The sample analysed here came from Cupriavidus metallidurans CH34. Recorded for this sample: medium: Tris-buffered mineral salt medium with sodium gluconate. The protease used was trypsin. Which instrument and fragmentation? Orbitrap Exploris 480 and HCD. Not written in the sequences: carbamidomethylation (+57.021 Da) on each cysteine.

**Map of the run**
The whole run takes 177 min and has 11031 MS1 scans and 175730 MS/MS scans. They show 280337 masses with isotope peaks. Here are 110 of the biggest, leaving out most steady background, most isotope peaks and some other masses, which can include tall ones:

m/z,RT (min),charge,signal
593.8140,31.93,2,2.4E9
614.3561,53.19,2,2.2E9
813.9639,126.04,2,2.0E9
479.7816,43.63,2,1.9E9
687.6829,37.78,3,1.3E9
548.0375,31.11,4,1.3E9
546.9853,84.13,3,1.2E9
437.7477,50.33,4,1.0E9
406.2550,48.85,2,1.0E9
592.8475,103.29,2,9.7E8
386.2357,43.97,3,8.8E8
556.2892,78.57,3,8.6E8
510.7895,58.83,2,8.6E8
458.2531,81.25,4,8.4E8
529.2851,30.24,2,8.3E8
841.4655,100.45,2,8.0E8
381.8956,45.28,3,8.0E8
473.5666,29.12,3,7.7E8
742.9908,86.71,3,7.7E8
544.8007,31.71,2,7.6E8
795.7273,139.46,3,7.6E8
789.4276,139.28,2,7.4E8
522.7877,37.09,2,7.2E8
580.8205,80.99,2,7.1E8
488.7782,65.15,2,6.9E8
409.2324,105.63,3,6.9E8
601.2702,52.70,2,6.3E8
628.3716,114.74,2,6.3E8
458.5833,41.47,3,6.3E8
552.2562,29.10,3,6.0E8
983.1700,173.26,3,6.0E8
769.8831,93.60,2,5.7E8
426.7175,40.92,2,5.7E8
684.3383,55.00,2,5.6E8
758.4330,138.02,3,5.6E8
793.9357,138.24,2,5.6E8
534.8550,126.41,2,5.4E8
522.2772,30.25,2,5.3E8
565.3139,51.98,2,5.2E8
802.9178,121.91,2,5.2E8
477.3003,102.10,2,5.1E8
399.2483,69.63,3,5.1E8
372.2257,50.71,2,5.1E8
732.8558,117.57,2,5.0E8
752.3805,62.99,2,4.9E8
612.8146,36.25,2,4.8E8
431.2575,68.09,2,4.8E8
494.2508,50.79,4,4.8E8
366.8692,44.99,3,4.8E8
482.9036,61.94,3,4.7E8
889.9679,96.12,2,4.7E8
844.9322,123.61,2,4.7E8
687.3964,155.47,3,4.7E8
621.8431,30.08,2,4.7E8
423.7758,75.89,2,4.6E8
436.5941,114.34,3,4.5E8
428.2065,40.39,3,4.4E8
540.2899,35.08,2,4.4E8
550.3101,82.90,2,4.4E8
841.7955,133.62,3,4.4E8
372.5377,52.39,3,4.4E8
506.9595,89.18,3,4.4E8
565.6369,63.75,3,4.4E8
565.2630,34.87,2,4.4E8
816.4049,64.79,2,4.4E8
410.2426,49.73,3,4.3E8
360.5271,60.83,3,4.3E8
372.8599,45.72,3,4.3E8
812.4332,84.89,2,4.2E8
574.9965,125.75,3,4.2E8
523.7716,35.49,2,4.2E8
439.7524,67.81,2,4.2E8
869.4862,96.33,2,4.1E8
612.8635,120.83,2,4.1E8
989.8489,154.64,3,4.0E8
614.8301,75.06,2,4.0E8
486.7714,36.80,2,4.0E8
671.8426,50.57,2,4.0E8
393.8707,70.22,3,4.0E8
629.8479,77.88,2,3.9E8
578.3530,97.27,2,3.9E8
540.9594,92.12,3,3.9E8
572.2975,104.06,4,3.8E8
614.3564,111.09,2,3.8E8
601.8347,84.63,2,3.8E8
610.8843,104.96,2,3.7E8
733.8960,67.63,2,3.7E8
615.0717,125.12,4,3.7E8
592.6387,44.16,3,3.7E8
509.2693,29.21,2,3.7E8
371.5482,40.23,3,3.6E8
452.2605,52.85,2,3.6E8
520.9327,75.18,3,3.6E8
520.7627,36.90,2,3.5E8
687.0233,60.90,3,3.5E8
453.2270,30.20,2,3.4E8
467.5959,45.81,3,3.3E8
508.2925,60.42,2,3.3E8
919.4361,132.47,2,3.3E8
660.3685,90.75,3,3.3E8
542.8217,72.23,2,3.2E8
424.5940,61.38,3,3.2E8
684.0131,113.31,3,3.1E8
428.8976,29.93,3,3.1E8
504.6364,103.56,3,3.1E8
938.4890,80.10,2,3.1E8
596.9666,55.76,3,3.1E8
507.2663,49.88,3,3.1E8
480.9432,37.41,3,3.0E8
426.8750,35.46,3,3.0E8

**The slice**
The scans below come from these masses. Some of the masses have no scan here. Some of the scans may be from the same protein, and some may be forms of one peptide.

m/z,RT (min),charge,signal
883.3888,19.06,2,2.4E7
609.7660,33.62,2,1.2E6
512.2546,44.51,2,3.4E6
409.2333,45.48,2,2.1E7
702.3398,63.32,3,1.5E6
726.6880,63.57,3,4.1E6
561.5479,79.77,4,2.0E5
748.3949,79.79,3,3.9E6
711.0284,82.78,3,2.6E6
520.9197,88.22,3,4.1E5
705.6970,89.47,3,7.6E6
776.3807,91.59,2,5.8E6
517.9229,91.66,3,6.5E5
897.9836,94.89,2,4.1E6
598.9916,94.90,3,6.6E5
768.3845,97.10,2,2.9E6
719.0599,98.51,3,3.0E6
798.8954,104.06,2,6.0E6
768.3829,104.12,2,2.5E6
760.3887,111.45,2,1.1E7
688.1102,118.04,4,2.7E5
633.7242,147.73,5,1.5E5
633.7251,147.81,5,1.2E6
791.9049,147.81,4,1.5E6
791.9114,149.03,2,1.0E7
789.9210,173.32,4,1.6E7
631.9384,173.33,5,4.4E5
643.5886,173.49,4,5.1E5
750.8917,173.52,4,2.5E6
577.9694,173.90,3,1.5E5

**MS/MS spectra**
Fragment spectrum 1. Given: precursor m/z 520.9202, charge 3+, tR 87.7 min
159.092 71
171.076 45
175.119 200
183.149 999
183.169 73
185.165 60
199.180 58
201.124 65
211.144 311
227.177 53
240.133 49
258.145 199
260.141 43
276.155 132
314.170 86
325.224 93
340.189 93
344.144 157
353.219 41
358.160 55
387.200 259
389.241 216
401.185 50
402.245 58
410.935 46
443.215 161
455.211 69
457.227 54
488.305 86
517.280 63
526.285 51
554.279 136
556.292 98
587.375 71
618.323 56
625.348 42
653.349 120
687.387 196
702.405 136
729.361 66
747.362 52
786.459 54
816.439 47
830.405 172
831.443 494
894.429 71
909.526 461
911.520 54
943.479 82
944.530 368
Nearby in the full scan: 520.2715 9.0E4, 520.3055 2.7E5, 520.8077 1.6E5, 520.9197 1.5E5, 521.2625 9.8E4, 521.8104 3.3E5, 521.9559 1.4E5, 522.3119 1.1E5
Explained peaks: 175.12 is y1 +R; 402.25 is y3 +LN; 618.32 is y5 +TD; 747.36 is y6 +E; 894.43 is y7 +F; 260.14 is a2; 159.09 is Imm-W
Sequences that fit: {"TWEHIFETDLNR": "90%"}
Protein: Metalloprotease (Rmet_3453, Q1LHQ1)

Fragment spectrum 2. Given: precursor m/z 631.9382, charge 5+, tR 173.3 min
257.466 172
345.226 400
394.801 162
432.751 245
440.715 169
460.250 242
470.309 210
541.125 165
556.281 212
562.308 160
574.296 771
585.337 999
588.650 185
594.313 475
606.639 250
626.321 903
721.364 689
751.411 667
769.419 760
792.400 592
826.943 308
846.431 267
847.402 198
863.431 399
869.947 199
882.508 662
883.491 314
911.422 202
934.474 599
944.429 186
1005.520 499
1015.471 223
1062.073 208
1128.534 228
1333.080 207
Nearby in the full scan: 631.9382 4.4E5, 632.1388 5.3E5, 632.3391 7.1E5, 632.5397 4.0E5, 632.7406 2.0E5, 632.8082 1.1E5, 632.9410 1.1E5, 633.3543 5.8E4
Explained peaks: 345.23 is y3 +AVR; 460.25 is y4 +D; 574.30 is y5 +N; 721.36 is y6 +F; 792.40 is y7 +A; 863.43 is y8 +A; 934.47 is y9 +A; 470.31 is b4; 585.34 is b5 +D; 769.42 is b7 +PS; 882.51 is b8 +L; 826.94 is b15(2+); 883.49 is b16(2+) +L; 1005.52 is b18(2+) +ED; 1062.07 is b19(2+) +L; 556.28 is y5-H2O; 751.41 is b7-H2O; 432.75 is b8-H2O(2+)
Sequences that fit: {"RVTIDPSLLADDKDLLEDLVAAAFNDAVR": "99%"}
Protein: Nucleoid-associated protein Rmet_2128 (Rmet_2128, Q1LLG9)

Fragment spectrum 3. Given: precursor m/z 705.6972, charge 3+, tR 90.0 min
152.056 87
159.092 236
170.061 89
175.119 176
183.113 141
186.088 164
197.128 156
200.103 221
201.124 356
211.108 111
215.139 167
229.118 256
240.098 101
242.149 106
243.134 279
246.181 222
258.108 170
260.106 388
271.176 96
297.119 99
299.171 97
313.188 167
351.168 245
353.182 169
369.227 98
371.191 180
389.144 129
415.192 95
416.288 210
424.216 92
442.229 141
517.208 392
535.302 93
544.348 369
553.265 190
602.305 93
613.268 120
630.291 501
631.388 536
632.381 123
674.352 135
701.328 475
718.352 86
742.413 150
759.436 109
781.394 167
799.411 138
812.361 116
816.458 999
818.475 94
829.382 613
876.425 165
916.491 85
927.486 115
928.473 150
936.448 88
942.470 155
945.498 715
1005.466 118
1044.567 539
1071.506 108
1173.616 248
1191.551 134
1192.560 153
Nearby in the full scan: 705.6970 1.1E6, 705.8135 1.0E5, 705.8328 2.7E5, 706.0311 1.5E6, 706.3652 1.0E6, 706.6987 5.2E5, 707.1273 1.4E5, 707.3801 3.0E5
Explained peaks: 246.18 is y2 +VK; 416.29 is y4 +GL; 544.35 is y6 +GA; 759.44 is y8 +QS; 816.46 is y9 +G; 945.50 is y10 +E; 1044.57 is y11 +V; 1173.62 is y12 +E; 260.11 is b2 +MQ; 389.14 is b3 +E; 517.21 is b4 +Q; 630.29 is b5 +L; 701.33 is b6 +A; 829.38 is b7 +Q; 942.47 is b8 +I; 1071.51 is b9 +E; 742.41 is y8-NH3; 927.49 is y10-H2O; 928.47 is y10-NH3; 613.27 is b5-NH3; 812.36 is b7-NH3; 186.09 is internal GQ; 200.10 is internal AQ; 201.12 is internal EV-CO; 211.11 is internal EV-H2O; 215.14 is internal IE-CO; 229.12 is internal EV; 240.10 is internal QE-H2O; 242.15 is internal QL; 243.13 is internal IE; 258.11 is internal QE; 299.17 is internal GAGL; 313.19 is internal QLA; 353.18 is internal EQL-H2O; 371.19 is internal EQL; 442.23 is internal EQLA
Sequences that fit: {"MQEQLAQIEVEGQSGAGLVK": "99%"}
Protein: Nucleoid-associated protein Rmet_2128 (Rmet_2128, Q1LLG9)

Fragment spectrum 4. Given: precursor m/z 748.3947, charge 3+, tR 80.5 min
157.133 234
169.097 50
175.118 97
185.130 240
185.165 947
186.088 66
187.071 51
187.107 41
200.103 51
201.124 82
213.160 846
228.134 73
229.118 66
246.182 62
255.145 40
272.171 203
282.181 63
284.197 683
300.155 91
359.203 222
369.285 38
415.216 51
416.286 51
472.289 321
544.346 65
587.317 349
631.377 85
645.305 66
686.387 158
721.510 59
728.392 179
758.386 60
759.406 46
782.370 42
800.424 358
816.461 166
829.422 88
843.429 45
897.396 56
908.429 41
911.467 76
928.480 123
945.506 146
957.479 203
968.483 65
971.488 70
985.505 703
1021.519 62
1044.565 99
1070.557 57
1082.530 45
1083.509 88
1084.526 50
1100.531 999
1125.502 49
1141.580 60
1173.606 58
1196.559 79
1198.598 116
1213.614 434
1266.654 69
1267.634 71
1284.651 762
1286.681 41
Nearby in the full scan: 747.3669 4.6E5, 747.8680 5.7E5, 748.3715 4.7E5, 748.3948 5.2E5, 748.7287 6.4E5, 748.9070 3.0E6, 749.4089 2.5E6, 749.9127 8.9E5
Against scan 3, the neutral mass is about 128.09 Da heavier. Shared peaks include scan 3's y2, y4, y6, y9, y10, y11 and y12. Shifted by that mass: that scan's b4 to 645.31 (b5 here), b5 to 758.39 (b6 here), b6 to 829.42 (b7 here), b7 to 957.48 (b8 here), b8 to 1070.56 (b9 here).
Explained peaks: 246.18 is y2 +VK; 416.29 is y4 +GL; 544.35 is y6 +GA; 631.38 is y7 +S; 816.46 is y9 +GQ; 945.51 is y10 +E; 1044.57 is y11 +V; 1173.61 is y12 +E; 587.32 is y12(2+); 1286.68 is y13 +I; 928.48 is y18(2+); 645.31 is b5; 758.39 is b6 +L; 829.42 is b7 +A; 415.22 is b7(2+); 957.48 is b8 +Q; 1070.56 is b9 +I; 186.09 is b3-NH3(2+)
Sequences that fit: {"KMQEQLAQIEVEGQSGAGLVK": "99%"}
Protein: Nucleoid-associated protein Rmet_2128 (Rmet_2128, Q1LLG9)
Looks chimeric with: VIALDGQNVDLSPR/2 at m/z 748.91, with 175.12 is y1; 213.16 is b2; 272.17 is y2; 284.20 is b3; 359.20 is y3; 472.29 is y4; 686.39 is y6; 800.42 is y7; 985.51 is y9; 1100.53 is y10; 1213.61 is y11; 1284.65 is y12

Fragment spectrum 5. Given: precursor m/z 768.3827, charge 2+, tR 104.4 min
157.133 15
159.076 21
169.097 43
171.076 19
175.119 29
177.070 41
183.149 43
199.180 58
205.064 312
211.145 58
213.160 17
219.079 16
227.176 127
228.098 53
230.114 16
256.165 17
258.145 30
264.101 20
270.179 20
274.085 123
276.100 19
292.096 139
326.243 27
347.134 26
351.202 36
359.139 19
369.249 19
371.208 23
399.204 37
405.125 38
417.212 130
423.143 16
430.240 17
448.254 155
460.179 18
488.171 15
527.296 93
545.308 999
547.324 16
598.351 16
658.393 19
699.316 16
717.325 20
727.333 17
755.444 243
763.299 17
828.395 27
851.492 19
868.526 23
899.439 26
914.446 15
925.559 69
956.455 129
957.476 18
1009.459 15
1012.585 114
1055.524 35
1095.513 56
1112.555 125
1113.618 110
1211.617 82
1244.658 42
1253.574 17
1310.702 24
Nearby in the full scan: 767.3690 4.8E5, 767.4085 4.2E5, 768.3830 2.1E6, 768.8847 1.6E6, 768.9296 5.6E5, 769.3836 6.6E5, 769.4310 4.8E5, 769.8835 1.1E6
Explained peaks: 351.20 is y3 +GFK; 448.25 is y4 +P; 545.31 is y5 +P; 658.39 is y6 +L; 755.44 is y7 +P; 868.53 is y8 +L; 925.56 is y9 +G; 1012.59 is y10 +S; 1113.62 is y11 +T; 1244.66 is y12 +M; 205.06 is b2 +M[+15.9949]G; 292.10 is b3 +S; 423.14 is b4 +M; 851.49 is y8-NH3; 228.10 is b3-CH4SO; 274.09 is b3-H2O; 359.14 is b4-CH4SO; 405.13 is b4-H2O; 717.33 is b8-CH4SO; 763.30 is b8-H2O; 177.07 is a2; 264.10 is a3; 183.15 is internal LP-CO; 211.15 is internal LP; 219.08 is internal SM; 258.15 is internal SGL; 276.10 is internal GSM; 399.20 is internal PPGF
Sequences that fit: {"M[+15.9949]GSMTSGLPLPPGFK": "99%"}
Protein: Nucleoid-associated protein Rmet_2128 (Rmet_2128, Q1LLG9)
Looks chimeric with: ILVVGVGATGGYFGAR/2 at m/z 768.93, with 175.12 is y1; 227.18 is b2; 326.24 is b3; 828.40 is y8; 899.44 is y9; 956.46 is y10; 1055.52 is y11; 1211.62 is y13

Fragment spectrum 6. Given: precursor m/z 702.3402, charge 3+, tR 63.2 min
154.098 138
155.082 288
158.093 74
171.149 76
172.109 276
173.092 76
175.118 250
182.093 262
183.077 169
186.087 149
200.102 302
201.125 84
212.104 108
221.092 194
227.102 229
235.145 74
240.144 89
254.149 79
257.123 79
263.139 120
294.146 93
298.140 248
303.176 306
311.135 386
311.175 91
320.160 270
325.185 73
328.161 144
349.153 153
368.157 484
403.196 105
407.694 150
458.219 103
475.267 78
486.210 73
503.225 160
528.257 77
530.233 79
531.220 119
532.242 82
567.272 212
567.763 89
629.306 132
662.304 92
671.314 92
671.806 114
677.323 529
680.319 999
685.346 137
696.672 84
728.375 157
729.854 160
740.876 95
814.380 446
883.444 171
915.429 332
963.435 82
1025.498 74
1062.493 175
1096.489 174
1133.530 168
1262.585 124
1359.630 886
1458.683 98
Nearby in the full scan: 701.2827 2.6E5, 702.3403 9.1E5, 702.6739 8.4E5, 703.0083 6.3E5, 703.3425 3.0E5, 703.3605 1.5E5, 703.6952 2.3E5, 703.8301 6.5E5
Explained peaks: 175.12 is y1 +R; 303.18 is y2 +Q; 677.32 is y6; 814.38 is y7 +H; 407.69 is y7(2+); 915.43 is y8 +T; 458.22 is y8(2+); 1062.49 is y9 +F; 1133.53 is y10 +A; 567.27 is y10(2+); 1262.59 is y11 +E; 1359.63 is y12 +P; 680.32 is y12(2+); 1458.68 is y13 +V; 729.85 is y13(2+); 200.10 is b2 +QA; 328.16 is b3 +Q; 158.09 is y1-NH3; 671.31 is y12-H2O(2+); 671.81 is y12-NH3(2+); 182.09 is b2-H2O; 183.08 is b2-NH3; 311.14 is b3-NH3; 368.16 is b4-NH3; 530.23 is b5-H2O; 531.22 is b5-NH3; 629.31 is b6-H2O; 728.38 is b7-H2O; 1025.50 is b10-H2O; 172.11 is a2; 696.67 is precursor-NH3(3+); 186.09 is internal QG; 221.09 is internal GY; 227.10 is internal PE; 235.15 is internal YV-CO; 257.12 is internal AQG; 263.14 is internal YV; 298.14 is internal PEA; 320.16 is internal GYV; 349.15 is internal QGY
Sequences that fit: {"QAQGYVVPEAFTHGTSEQR": "99%"}
Protein: Metalloprotease (Rmet_3453, Q1LHQ1)

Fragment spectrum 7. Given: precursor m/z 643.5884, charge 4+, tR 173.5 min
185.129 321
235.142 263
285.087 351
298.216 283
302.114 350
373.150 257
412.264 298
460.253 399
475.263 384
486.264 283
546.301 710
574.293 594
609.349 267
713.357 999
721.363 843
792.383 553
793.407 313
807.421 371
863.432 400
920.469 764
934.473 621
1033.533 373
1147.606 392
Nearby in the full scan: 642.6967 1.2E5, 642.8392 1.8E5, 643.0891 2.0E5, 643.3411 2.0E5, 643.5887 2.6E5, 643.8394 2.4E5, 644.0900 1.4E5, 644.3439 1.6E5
Relative to scan 2, the neutral mass is about 584.33 Da lighter. Shared peaks include scan 2's y4, y5, y6, y8 and y9. Moved by the same mass, divided by the ion's charge: that scan's b18(2+) to 713.36 (b13(2+) here).
Explained peaks: 460.25 is y4; 574.29 is y5 +N; 721.36 is y6 +F; 863.43 is y8 +AA; 934.47 is y9 +A; 1033.53 is y10 +V; 713.36 is b13(2+); 185.13 is internal LA
Sequences that fit: {"PSLLADDKDLLEDLVAAAFNDAVR": "90%"}
Protein: Nucleoid-associated protein Rmet_2128 (Rmet_2128, Q1LLG9)

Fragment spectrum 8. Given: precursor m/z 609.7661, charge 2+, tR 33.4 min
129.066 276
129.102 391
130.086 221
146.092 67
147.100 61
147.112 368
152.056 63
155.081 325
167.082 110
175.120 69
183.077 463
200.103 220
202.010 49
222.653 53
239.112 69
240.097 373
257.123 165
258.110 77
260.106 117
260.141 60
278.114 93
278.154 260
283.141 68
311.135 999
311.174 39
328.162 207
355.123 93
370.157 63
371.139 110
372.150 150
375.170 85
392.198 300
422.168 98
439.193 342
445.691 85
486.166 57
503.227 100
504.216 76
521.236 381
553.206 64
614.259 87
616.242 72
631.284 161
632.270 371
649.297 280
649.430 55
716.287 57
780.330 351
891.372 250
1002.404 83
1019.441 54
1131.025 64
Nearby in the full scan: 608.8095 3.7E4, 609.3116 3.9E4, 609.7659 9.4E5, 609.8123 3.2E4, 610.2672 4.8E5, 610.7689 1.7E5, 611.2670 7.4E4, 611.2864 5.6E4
Explained peaks: 147.11 is y1 +K; 278.15 is y2 +M; 392.20 is y3 +N; 521.24 is y4 +E; 649.30 is y5 +Q; 780.33 is y6 +M; 183.08 is b2 +[-17.0265]-QA; 311.14 is b3 +Q; 439.19 is b4 +Q; 129.10 is y1-H2O; 130.09 is y1-NH3; 260.14 is y2-H2O; 375.17 is y3-NH3; 503.23 is y4-H2O; 504.22 is y4-NH3; 631.28 is y5-H2O; 632.27 is y5-NH3; 891.37 is y7-NH3; 445.69 is y7-H2O(2+); 422.17 is b4-NH3; 553.21 is b5-NH3; 155.08 is a2; 283.14 is a3; 200.10 is internal AQ; 240.10 is internal QE-H2O; 257.12 is internal QQ; 258.11 is internal QE; 260.11 is internal QM; 328.16 is internal AQQ; 372.15 is internal QEN
Sequences that fit: {"[-17.0265]-QAQQMQENMK": "99%"}
Protein: Nucleoid-associated protein Rmet_2128 (Rmet_2128, Q1LLG9)

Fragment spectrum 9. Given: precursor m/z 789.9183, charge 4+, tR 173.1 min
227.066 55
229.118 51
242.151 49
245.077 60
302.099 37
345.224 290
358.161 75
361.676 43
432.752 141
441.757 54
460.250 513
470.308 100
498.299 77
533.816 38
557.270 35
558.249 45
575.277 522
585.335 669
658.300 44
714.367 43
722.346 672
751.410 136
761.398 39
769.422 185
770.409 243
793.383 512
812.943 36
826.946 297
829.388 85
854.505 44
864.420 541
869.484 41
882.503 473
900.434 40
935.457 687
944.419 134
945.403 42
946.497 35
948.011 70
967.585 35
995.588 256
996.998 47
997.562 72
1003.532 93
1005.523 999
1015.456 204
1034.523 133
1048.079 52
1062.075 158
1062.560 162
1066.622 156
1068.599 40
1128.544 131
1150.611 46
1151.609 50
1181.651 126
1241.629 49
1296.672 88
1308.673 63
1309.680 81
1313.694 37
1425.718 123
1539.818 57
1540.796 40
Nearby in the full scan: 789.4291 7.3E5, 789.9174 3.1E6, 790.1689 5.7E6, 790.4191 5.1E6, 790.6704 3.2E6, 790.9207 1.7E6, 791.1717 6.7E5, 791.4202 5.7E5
Against scan 2, this peptide measures about 0.99 Da heavier. Recurring here: scan 2's b4, b5, b7, b8, b15(2+), b18(2+), y3 and y4. Shifted by that mass: that scan's y5 to 575.28, y6 to 722.35, y7 to 793.38, y8 to 864.42, y9 to 935.46.
Explained peaks: 345.22 is y3 +AVR; 460.25 is y4 +D; 575.28 is y5 +N[+0.9840]; 722.35 is y6 +F; 361.68 is y6(2+); 793.38 is y7 +A; 864.42 is y8 +A; 935.46 is y9 +A; 1034.52 is y10 +V; 470.31 is b4; 585.34 is b5 +D; 769.42 is b7 +PS; 882.50 is b8 +L; 441.76 is b8(2+); 995.59 is b9 +L; 498.30 is b9(2+); 1066.62 is b10 +A; 533.82 is b10(2+); 1181.65 is b11 +D; 1296.67 is b12 +D; 770.41 is b14(2+) +KD; 826.95 is b15(2+) +L; 948.01 is b17(2+) +LE; 1005.52 is b18(2+) +D; 557.27 is y5-H2O; 558.25 is y5-NH3; 751.41 is b7-H2O; 432.75 is b8-H2O(2+); 761.40 is b14-H2O(2+); 854.51 is a8; 227.07 is internal ED-H2O; 229.12 is internal ID; 242.15 is internal VAA; 245.08 is internal ED; 302.10 is internal ADD; 358.16 is internal LED
Sequences that fit: {"RVTIDPSLLADDKDLLEDLVAAAFN[+0.9840]DAVR": "99%"}
Protein: Nucleoid-associated protein Rmet_2128 (Rmet_2128, Q1LLG9)

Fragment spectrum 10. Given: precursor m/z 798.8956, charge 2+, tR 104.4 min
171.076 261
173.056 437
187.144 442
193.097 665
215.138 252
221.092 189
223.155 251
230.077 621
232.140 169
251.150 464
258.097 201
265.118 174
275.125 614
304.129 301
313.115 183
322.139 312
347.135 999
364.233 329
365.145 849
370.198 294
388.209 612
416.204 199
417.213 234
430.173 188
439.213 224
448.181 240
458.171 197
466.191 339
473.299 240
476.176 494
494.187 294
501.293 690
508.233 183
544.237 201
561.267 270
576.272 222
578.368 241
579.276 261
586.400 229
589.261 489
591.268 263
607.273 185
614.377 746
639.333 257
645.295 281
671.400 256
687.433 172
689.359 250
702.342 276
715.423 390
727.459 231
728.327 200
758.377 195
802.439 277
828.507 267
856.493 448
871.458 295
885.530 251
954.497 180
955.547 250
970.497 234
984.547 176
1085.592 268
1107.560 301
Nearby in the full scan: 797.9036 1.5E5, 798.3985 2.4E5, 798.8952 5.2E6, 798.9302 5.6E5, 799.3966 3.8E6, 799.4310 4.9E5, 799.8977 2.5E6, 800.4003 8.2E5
Explained peaks: no assignments
Sequences that fit: no reliable match

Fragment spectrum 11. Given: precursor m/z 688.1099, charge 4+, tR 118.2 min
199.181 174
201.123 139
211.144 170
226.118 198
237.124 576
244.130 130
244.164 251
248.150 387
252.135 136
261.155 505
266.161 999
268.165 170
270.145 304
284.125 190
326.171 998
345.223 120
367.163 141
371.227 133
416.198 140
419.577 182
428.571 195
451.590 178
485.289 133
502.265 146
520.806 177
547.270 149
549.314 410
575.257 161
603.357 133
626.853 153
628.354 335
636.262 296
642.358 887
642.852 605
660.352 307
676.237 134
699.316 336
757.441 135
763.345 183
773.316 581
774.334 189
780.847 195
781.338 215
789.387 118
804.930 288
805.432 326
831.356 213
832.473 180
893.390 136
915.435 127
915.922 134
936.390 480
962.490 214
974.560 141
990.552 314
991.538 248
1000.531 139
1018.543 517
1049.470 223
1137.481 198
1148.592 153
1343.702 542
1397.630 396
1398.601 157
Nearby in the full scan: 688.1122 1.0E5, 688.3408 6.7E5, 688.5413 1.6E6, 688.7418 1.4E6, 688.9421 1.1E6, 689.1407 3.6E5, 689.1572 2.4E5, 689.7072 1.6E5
Explained peaks: no assignments
Sequences that fit: no peptide assigned

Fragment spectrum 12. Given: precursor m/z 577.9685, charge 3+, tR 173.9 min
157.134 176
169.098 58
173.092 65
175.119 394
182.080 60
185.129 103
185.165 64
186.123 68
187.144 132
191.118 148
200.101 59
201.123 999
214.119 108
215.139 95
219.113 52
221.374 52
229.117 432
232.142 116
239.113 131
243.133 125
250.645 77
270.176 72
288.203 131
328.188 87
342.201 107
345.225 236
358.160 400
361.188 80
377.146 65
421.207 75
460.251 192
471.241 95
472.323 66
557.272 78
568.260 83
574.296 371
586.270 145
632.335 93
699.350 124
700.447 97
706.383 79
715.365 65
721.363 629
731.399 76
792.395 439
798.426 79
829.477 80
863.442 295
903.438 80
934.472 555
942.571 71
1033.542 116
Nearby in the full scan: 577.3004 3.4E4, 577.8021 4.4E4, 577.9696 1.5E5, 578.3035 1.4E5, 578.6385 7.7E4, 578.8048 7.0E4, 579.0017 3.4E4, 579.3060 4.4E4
Compared with scan 7, this peptide measures about 839.44 Da lighter. The peaks in common include scan 7's y4, y5, y6, y8, y9 and y10.
Explained peaks: 175.12 is y1 +R; 345.23 is y3 +AV; 460.25 is y4 +D; 574.30 is y5 +N; 721.36 is y6 +F; 361.19 is y6(2+); 792.40 is y7 +A; 863.44 is y8 +A; 934.47 is y9 +A; 1033.54 is y10 +V; 229.12 is b2 +DL; 342.20 is b3 +L; 471.24 is b4 +E; 586.27 is b5 +D; 699.35 is b6 +L; 798.43 is b7 +V; 557.27 is y5-NH3; 568.26 is b5-H2O; 201.12 is a2; 191.12 is internal AF-CO; 214.12 is internal AAA; 215.14 is internal LE-CO; 219.11 is internal AF; 243.13 is internal LE; 328.19 is internal DLV; 358.16 is internal LED; 377.15 is internal FND
Sequences that fit: {"DLLEDLVAAAFNDAVR": "99%"}
Protein: Nucleoid-associated protein Rmet_2128 (Rmet_2128, Q1LLG9)

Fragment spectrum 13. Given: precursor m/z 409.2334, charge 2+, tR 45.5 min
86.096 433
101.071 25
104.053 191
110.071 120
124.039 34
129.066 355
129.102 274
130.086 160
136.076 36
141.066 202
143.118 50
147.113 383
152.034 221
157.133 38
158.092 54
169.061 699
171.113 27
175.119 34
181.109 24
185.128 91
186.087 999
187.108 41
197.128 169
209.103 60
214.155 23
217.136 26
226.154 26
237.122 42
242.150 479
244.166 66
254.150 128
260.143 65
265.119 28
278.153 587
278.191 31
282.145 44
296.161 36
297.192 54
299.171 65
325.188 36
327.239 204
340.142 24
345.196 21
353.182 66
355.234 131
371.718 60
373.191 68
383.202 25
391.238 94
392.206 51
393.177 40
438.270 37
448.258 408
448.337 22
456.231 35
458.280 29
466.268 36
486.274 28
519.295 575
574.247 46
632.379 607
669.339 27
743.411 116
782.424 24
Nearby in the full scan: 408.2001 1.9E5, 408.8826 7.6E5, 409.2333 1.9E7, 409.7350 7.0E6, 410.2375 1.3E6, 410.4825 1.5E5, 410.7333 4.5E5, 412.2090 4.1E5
Explained peaks: 147.11 is y1 +K; 278.15 is y2 +M; 391.24 is y3 +L; 448.26 is y4 +G; 519.30 is y5 +A; 632.38 is y6 +L; 186.09 is b2 +GQ; 299.17 is b3 +L; 129.10 is y1-H2O; 130.09 is y1-NH3; 260.14 is y2-H2O; 743.41 is y7-NH3; 169.06 is b2-NH3; 282.15 is b3-NH3; 353.18 is b4-NH3; 158.09 is a2; 129.07 is internal AG; 143.12 is internal GL-CO; 157.13 is internal LA-CO; 171.11 is internal GL; 185.13 is internal LA; 214.16 is internal QL-CO; 242.15 is internal QL; 355.23 is internal LAGL; 373.19 is internal AGLM; 86.10 is Imm-L/I; 101.07 is Imm-Q; 104.05 is Imm-M
Sequences that fit: {"GQLAGLMK": "99%"}
Protein: Nucleoid-associated protein Rmet_2128 (Rmet_2128, Q1LLG9)

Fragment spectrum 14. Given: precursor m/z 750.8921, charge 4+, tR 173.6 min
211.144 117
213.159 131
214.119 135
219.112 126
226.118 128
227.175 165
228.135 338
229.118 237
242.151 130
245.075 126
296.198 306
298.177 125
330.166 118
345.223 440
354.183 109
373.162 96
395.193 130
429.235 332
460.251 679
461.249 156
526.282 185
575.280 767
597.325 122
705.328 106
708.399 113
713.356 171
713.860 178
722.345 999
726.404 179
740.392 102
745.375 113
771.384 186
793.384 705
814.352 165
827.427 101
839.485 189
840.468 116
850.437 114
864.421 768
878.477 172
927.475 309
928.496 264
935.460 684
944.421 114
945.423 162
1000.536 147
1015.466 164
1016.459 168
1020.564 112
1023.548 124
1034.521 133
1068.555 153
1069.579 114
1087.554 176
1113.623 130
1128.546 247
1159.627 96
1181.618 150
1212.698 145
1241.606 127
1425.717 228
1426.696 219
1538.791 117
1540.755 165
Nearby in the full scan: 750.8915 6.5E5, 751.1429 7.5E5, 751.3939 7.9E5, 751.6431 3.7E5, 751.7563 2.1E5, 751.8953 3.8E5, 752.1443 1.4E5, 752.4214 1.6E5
Compared with scan 9, this peptide measures about 156.10 Da lighter. Recurring here: scan 9's y3, y4, y5, y6, y7, y8, y9 and y10. Moved by the same mass, divided by the ion's charge: that scan's b5 to 429.24 (b4 here), b8 to 726.40 (b7 here), b9 to 839.49 (b8 here), b18(2+) to 927.48 (b17(2+) here).
Explained peaks: 345.22 is y3 +AVR; 460.25 is y4 +D; 575.28 is y5 +N[+0.9840]; 722.35 is y6 +F; 793.38 is y7 +A; 864.42 is y8 +A; 935.46 is y9 +A; 1034.52 is y10 +V; 429.24 is b4; 526.28 is b5 +P; 726.40 is b7 +SL; 839.49 is b8 +L; 927.48 is b17(2+); 705.33 is y6-NH3; 296.20 is b3-H2O; 708.40 is b7-H2O; 740.39 is b14-NH3(2+); 213.16 is internal LV; 214.12 is internal AAA; 219.11 is internal AF; 227.18 is internal LL; 229.12 is internal ID; 242.15 is internal VAA; 245.08 is internal ED; 298.18 is internal PSL; 330.17 is internal TID; 597.33 is internal PSLLAD
Sequences that fit: {"VTIDPSLLADDKDLLEDLVAAAFN[+0.9840]DAVR": "90%"}
Protein: Nucleoid-associated protein Rmet_2128 (Rmet_2128, Q1LLG9)

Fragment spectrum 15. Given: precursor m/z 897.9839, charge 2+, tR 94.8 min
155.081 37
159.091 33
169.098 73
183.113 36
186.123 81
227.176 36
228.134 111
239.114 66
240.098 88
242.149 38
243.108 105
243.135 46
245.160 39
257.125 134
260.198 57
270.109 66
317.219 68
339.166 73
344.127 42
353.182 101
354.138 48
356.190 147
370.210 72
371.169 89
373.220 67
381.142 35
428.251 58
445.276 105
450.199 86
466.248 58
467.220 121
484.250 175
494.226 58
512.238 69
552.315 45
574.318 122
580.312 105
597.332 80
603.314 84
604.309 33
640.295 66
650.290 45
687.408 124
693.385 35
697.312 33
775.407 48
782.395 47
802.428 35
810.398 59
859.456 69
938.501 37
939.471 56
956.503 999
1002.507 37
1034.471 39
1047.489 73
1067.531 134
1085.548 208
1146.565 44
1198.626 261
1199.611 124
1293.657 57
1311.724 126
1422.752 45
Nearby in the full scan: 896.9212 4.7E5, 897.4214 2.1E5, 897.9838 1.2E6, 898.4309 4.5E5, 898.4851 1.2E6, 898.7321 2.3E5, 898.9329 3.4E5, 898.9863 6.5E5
Explained peaks: 260.20 is y2 +LK; 317.22 is y3 +G; 445.28 is y4 +Q; 574.32 is y5 +E; 687.41 is y6 +I; 802.43 is y7 +D; 859.46 is y8 +G; 956.50 is y9 +P; 1085.55 is y10 +E; 1198.63 is y11 +L; 1311.72 is y12 +L; 228.13 is b2 +LN; 356.19 is b3 +Q; 484.25 is b4 +Q; 597.33 is b5 +L; 428.25 is y4-NH3; 938.50 is y9-H2O; 939.47 is y9-NH3; 1067.53 is y10-H2O; 1422.75 is y13-NH3; 775.41 is y14-H2O(2+); 339.17 is b3-NH3; 466.25 is b4-H2O; 467.22 is b4-NH3; 580.31 is b5-NH3; 693.39 is b6-NH3; 155.08 is internal PG; 227.18 is internal LL; 242.15 is internal QL; 243.11 is internal NQ; 243.14 is internal LE; 257.13 is internal QQ; 270.11 is internal PGD; 370.21 is internal QQL; 371.17 is internal NQQ; 640.30 is internal PGDIEQ
Sequences that fit: {"LNQQLLEPGDIEQGLK": "99%"}
Protein: Metalloprotease (Rmet_3453, Q1LHQ1)

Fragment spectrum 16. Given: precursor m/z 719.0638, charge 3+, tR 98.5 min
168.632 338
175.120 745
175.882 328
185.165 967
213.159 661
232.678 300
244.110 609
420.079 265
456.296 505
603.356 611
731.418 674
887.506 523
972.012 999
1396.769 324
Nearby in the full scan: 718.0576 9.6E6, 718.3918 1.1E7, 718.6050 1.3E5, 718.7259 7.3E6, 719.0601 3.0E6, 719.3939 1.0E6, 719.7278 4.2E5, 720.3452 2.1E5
Explained peaks: 175.12 is y1 +R; 456.30 is y4 +PIA; 603.36 is y5 +F; 731.42 is y6 +Q; 887.51 is y8 +GV; 972.01 is y17(2+); 213.16 is b2 +IV; 185.17 is a2
Sequences that fit: {"IVFDRPIGQNQGVQFPIAR": "90%"}
Protein: Acyl-CoA dehydrogenase (Rmet_3899, Q1LGF9)

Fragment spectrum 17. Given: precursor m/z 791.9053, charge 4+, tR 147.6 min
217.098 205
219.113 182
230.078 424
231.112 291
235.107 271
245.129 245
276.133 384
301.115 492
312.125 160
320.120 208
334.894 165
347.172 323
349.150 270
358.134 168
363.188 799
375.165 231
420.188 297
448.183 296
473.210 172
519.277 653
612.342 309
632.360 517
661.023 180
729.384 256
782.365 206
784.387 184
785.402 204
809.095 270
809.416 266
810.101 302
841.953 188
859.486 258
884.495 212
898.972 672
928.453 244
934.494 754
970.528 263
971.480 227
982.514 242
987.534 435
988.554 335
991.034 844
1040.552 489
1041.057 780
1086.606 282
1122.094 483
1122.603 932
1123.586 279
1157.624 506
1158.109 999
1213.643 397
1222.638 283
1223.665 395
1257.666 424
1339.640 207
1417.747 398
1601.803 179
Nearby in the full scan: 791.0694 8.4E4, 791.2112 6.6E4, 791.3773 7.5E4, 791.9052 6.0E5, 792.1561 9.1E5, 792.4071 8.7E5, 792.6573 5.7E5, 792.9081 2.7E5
Explained peaks: 363.19 is y3 +SEK; 519.28 is y5 +GV; 632.36 is y6 +L; 859.49 is y8 +NL; 987.53 is y9 +Q; 1086.61 is y10 +V; 1223.67 is y11 +H; 612.34 is y11(2+); 1417.75 is y13 +GH; 898.97 is y16(2+) +HEI; 934.49 is y17(2+) +A; 991.03 is y18(2+) +I; 661.02 is y18(3+); 1040.55 is y19(2+) +V; 1122.09 is y20(2+) +Y; 1157.62 is y21(2+) +A; 276.13 is b3 +FGA; 971.48 is b19(2+); 970.53 is y9-NH3; 982.51 is y18-NH3(2+); 219.11 is internal FA; 230.08 is internal GGD; 235.11 is internal AY; 301.12 is internal AGGD; 320.12 is internal GDF; 347.17 is internal FAQ; 1041.06 is y19(2+) iso1; 1122.60 is y20(2+) iso1
Sequences that fit: {"FGAGGDFAQAYVIAHEIGHHVQNLLGVSEK": "99%"}
Protein: Metalloprotease (Rmet_3453, Q1LHQ1)

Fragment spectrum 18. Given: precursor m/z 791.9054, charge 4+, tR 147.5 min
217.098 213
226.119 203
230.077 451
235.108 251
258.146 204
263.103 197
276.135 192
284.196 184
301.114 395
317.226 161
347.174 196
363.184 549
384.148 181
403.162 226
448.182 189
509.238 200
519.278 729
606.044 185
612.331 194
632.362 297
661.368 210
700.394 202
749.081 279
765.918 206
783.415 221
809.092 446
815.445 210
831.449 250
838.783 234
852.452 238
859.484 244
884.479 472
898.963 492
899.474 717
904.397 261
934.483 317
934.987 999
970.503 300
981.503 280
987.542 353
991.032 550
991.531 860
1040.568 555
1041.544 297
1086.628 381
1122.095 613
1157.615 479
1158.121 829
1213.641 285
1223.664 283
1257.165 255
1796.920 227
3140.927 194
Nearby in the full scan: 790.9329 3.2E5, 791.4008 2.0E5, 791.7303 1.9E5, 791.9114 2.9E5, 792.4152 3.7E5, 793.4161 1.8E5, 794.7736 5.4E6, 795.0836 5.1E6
The same precursor as scan 17 and at about the same time. Recurring here: that scan's y11, y11(2+), y16(2+), y17(2+), y18(2+), y19(2+), y20(2+) and y21(2+).
Explained peaks: 363.18 is y3 +SEK; 519.28 is y5 +GV; 632.36 is y6 +L; 859.48 is y8 +NL; 987.54 is y9 +Q; 1086.63 is y10 +V; 1223.66 is y11 +H; 612.33 is y11(2+); 765.92 is y14(2+) +IGH; 1796.92 is y16 +HE; 898.96 is y16(2+); 934.48 is y17(2+) +A; 991.03 is y18(2+) +I; 1040.57 is y19(2+) +V; 1122.10 is y20(2+) +Y; 1157.62 is y21(2+) +A; 1257.17 is y23(2+) +AQ; 276.14 is b3 +FGA; 258.15 is y2-H2O; 970.50 is y9-NH3; 904.40 is b10-H2O; 230.08 is internal GGD; 235.11 is internal AY; 263.10 is internal DF; 284.20 is internal VIA; 301.11 is internal AGGD; 991.53 is y18(2+) iso1; 1158.12 is y21(2+) iso1
Sequences that fit: {"FGAGGDFAQAYVIAHEIGHHVQNLLGVSEK": "99%"}
Protein: Metalloprotease (Rmet_3453, Q1LHQ1)

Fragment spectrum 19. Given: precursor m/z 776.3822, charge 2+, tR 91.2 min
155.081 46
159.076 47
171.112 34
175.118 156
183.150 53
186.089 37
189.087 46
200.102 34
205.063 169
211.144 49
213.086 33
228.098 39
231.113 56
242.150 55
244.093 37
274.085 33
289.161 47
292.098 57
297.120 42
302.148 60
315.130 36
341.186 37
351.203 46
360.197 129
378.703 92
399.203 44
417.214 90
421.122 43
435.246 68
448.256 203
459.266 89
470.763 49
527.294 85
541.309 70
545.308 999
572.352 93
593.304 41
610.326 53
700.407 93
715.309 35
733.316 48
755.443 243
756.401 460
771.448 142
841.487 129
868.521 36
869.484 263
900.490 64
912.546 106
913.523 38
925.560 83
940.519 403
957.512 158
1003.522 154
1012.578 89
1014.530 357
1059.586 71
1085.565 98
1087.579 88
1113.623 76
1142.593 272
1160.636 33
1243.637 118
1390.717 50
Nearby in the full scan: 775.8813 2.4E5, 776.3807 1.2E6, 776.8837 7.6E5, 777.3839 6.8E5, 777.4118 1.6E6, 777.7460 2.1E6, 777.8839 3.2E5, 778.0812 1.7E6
Compared with scan 5, this peptide measures about 16.00 Da heavier. The peaks in common include that scan's y3, y4, y5, y7, y8, y9, y10 and y11.
Explained peaks: 351.20 is y3 +GFK; 448.26 is y4 +P; 545.31 is y5 +P; 755.44 is y7 +PL; 868.52 is y8 +L; 925.56 is y9 +G; 1012.58 is y10 +S; 1113.62 is y11 +T; 205.06 is b2 +M[+15.9949]G; 292.10 is b3 +S; 1243.64 is y12-NH3; 228.10 is b3-CH4SO; 274.09 is b3-H2O; 421.12 is b4-H2O; 733.32 is b8-CH4SO; 302.15 is internal PGF; 399.20 is internal PPGF
Sequences that fit: {"M[+15.9949]GSM[+15.9949]TSGLPLPPGFK": "99%"}
Protein: Nucleoid-associated protein Rmet_2128 (Rmet_2128, Q1LLG9)

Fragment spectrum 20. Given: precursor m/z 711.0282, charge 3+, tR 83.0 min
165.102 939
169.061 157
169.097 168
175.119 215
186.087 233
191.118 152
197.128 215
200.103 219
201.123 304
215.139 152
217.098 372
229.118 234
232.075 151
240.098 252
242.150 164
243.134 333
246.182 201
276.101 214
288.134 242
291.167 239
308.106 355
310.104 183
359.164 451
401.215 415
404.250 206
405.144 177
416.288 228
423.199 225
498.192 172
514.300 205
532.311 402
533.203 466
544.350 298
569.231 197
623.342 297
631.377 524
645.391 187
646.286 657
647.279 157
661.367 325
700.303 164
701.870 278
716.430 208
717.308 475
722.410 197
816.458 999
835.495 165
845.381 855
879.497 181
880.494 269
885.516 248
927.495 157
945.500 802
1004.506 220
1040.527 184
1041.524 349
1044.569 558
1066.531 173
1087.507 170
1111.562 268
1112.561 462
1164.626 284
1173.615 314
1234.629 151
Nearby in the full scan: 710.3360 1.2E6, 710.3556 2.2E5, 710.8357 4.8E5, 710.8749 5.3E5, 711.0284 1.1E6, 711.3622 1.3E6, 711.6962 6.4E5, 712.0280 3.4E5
Relative to scan 3, this peptide measures about 15.99 Da heavier. Shared peaks include scan 3's y2, y4, y6, y9, y10, y11 and y12. Moved by the same mass: that scan's b2 to 276.10, b3 to 405.14, b4 to 533.20, b5 to 646.29, b7 to 845.38.
Explained peaks: 246.18 is y2 +VK; 416.29 is y4 +GL; 544.35 is y6 +GA; 631.38 is y7 +S; 816.46 is y9 +GQ; 945.50 is y10 +E; 1044.57 is y11 +V; 1173.62 is y12 +E; 276.10 is b2 +M[+15.9949]Q; 405.14 is b3 +E; 533.20 is b4 +Q; 646.29 is b5 +L; 845.38 is b7 +AQ; 1087.51 is b9 +IE; 927.50 is y10-H2O; 700.30 is b6-NH3; 186.09 is internal GAG; 242.15 is internal AGL
Sequences that fit: {"M[+15.9949]QEQLAQIEVEGQSGAGLVK": "99%"}
Protein: Nucleoid-associated protein Rmet_2128 (Rmet_2128, Q1LLG9)
Looks chimeric with: DDGEDDIFLPER/2 at m/z 710.81, with 175.12 is y1; 401.22 is y3; 514.30 is y4; 661.37 is y5; 1004.51 is y8

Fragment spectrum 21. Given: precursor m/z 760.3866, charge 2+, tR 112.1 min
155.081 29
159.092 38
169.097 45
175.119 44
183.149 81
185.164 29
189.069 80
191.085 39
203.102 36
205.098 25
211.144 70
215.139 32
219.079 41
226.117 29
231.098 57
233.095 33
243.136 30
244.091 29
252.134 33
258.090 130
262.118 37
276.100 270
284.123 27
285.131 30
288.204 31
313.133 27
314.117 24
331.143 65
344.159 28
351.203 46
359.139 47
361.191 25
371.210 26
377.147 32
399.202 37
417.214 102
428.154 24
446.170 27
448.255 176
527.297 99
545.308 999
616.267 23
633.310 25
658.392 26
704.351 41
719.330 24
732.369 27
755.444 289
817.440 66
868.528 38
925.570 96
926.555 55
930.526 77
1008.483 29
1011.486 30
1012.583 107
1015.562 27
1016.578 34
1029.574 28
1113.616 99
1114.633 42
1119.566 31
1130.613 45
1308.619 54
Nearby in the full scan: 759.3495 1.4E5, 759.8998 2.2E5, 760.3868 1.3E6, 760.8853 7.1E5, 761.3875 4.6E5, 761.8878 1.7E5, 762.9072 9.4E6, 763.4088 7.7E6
Relative to scan 5, the neutral mass is about 15.99 Da lighter. Shared peaks include that scan's y3, y4, y5, y6, y7, y8 and y10. Shifted by that mass: scan 5's b2 to 189.07, b3 to 276.10.
Explained peaks: 351.20 is y3 +GFK; 448.26 is y4 +P; 545.31 is y5 +P; 658.39 is y6 +L; 755.44 is y7 +P; 868.53 is y8 +L; 1012.58 is y10 +SG; 189.07 is b2 +MG; 276.10 is b3 +S; 258.09 is b3-H2O; 155.08 is internal PG; 183.15 is internal LP-CO; 191.09 is internal SM-CO; 205.10 is internal GF; 211.14 is internal LP; 219.08 is internal SM; 233.10 is internal MT; 252.13 is internal PPG; 377.15 is internal GSMT; 399.20 is internal PPGF
Sequences that fit: {"MGSMTSGLPLPPGFK": "99%"}
Protein: Nucleoid-associated protein Rmet_2128 (Rmet_2128, Q1LLG9)

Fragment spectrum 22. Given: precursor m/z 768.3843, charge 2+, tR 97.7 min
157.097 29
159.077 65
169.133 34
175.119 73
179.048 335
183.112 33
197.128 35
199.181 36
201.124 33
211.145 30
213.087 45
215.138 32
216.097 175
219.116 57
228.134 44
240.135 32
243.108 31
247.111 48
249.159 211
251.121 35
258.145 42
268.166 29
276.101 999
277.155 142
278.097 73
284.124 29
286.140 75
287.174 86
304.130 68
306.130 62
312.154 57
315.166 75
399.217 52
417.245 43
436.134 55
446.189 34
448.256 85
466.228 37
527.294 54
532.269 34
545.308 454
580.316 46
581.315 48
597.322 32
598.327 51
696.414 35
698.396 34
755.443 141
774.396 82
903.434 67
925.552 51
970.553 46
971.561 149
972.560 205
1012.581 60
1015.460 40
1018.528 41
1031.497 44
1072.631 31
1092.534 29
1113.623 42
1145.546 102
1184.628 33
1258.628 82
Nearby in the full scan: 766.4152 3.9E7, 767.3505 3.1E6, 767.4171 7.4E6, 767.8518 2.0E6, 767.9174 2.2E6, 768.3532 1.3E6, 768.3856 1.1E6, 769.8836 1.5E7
The same precursor as scan 5, but 7 min earlier. A modification may sit on another residue here, which would move the fragments between the two sites. Recurring here: that scan's y4, y5, y7, y9, y10 and y11.
Explained peaks: 448.26 is y4; 545.31 is y5 +P; 755.44 is y7 +PL; 925.55 is y9 +GL; 1012.58 is y10 +S; 1113.62 is y11 +T; 276.10 is b3 +MGS; 277.16 is y2-NH3; 240.14 is internal SGL-H2O; 258.15 is internal SGL; 268.17 is internal GLP
Sequences that fit: {"MGSM[+15.9949]TSGLPLPPGFK": "95%"}
Protein: Nucleoid-associated protein Rmet_2128 (Rmet_2128, Q1LLG9)

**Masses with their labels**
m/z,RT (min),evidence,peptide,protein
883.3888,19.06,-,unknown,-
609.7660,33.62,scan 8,[-17.0265]-QAQQMQENMK,Rmet_2128
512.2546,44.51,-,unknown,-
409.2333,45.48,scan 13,GQLAGLMK,Rmet_2128
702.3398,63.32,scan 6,QAQGYVVPEAFTHGTSEQR,Metalloprotease (Q1LHQ1)
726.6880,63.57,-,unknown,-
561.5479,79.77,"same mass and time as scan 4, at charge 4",KMQEQLAQIEVEGQSGAGLVK,Rmet_2128
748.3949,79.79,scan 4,KMQEQLAQIEVEGQSGAGLVK,Rmet_2128
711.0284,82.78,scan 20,M[+15.9949]QEQLAQIEVEGQSGAGLVK,Rmet_2128
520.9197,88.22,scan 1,TWEHIFETDLNR,Metalloprotease (Q1LHQ1)
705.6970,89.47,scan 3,MQEQLAQIEVEGQSGAGLVK,Rmet_2128
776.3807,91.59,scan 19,M[+15.9949]GSM[+15.9949]TSGLPLPPGFK,Rmet_2128
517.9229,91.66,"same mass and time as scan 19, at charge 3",M[+15.9949]GSM[+15.9949]TSGLPLPPGFK,Rmet_2128
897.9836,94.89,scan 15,LNQQLLEPGDIEQGLK,Metalloprotease (Q1LHQ1)
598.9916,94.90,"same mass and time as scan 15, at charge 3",LNQQLLEPGDIEQGLK,Metalloprotease (Q1LHQ1)
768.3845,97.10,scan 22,MGSM[+15.9949]TSGLPLPPGFK,Rmet_2128
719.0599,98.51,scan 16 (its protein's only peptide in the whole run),IVFDRPIGQNQGVQFPIAR,Acyl-CoA dehydrogenase (Q1LGF9) (rests on one peptide)
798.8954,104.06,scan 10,unknown,-
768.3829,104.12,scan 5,M[+15.9949]GSMTSGLPLPPGFK,Rmet_2128
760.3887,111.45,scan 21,MGSMTSGLPLPPGFK,Rmet_2128
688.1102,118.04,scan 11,unknown,-
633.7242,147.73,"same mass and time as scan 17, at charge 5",FGAGGDFAQAYVIAHEIGHHVQNLLGVSEK,Metalloprotease (Q1LHQ1)
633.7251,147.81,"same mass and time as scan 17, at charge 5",FGAGGDFAQAYVIAHEIGHHVQNLLGVSEK,Metalloprotease (Q1LHQ1)
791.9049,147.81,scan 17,FGAGGDFAQAYVIAHEIGHHVQNLLGVSEK,Metalloprotease (Q1LHQ1)
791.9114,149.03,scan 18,FGAGGDFAQAYVIAHEIGHHVQNLLGVSEK,Metalloprotease (Q1LHQ1)
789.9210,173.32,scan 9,RVTIDPSLLADDKDLLEDLVAAAFN[+0.9840]DAVR,Rmet_2128
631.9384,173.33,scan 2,RVTIDPSLLADDKDLLEDLVAAAFNDAVR,Rmet_2128
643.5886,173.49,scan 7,PSLLADDKDLLEDLVAAAFNDAVR,Rmet_2128
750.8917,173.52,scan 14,VTIDPSLLADDKDLLEDLVAAAFN[+0.9840]DAVR,Rmet_2128
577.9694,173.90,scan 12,DLLEDLVAAAFNDAVR,Rmet_2128

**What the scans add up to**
- Scans 1, 6, 15, 17 and 18: 4 peptides of Metalloprotease (Rmet_3453, Q1LHQ1). These scans cover residues 99-110, 160-189, 227-242 and 255-273 of its 297 residues.
- Scans 2, 3, 4, 5, 7, 8, 9, 12, 13, 14, 19, 20, 21 and 22: 9 peptides of Nucleoid-associated protein Rmet_2128 (Rmet_2128, Q1LLG9). These scans cover residues 4-42, 53-81 and 91-105 of its 108 residues.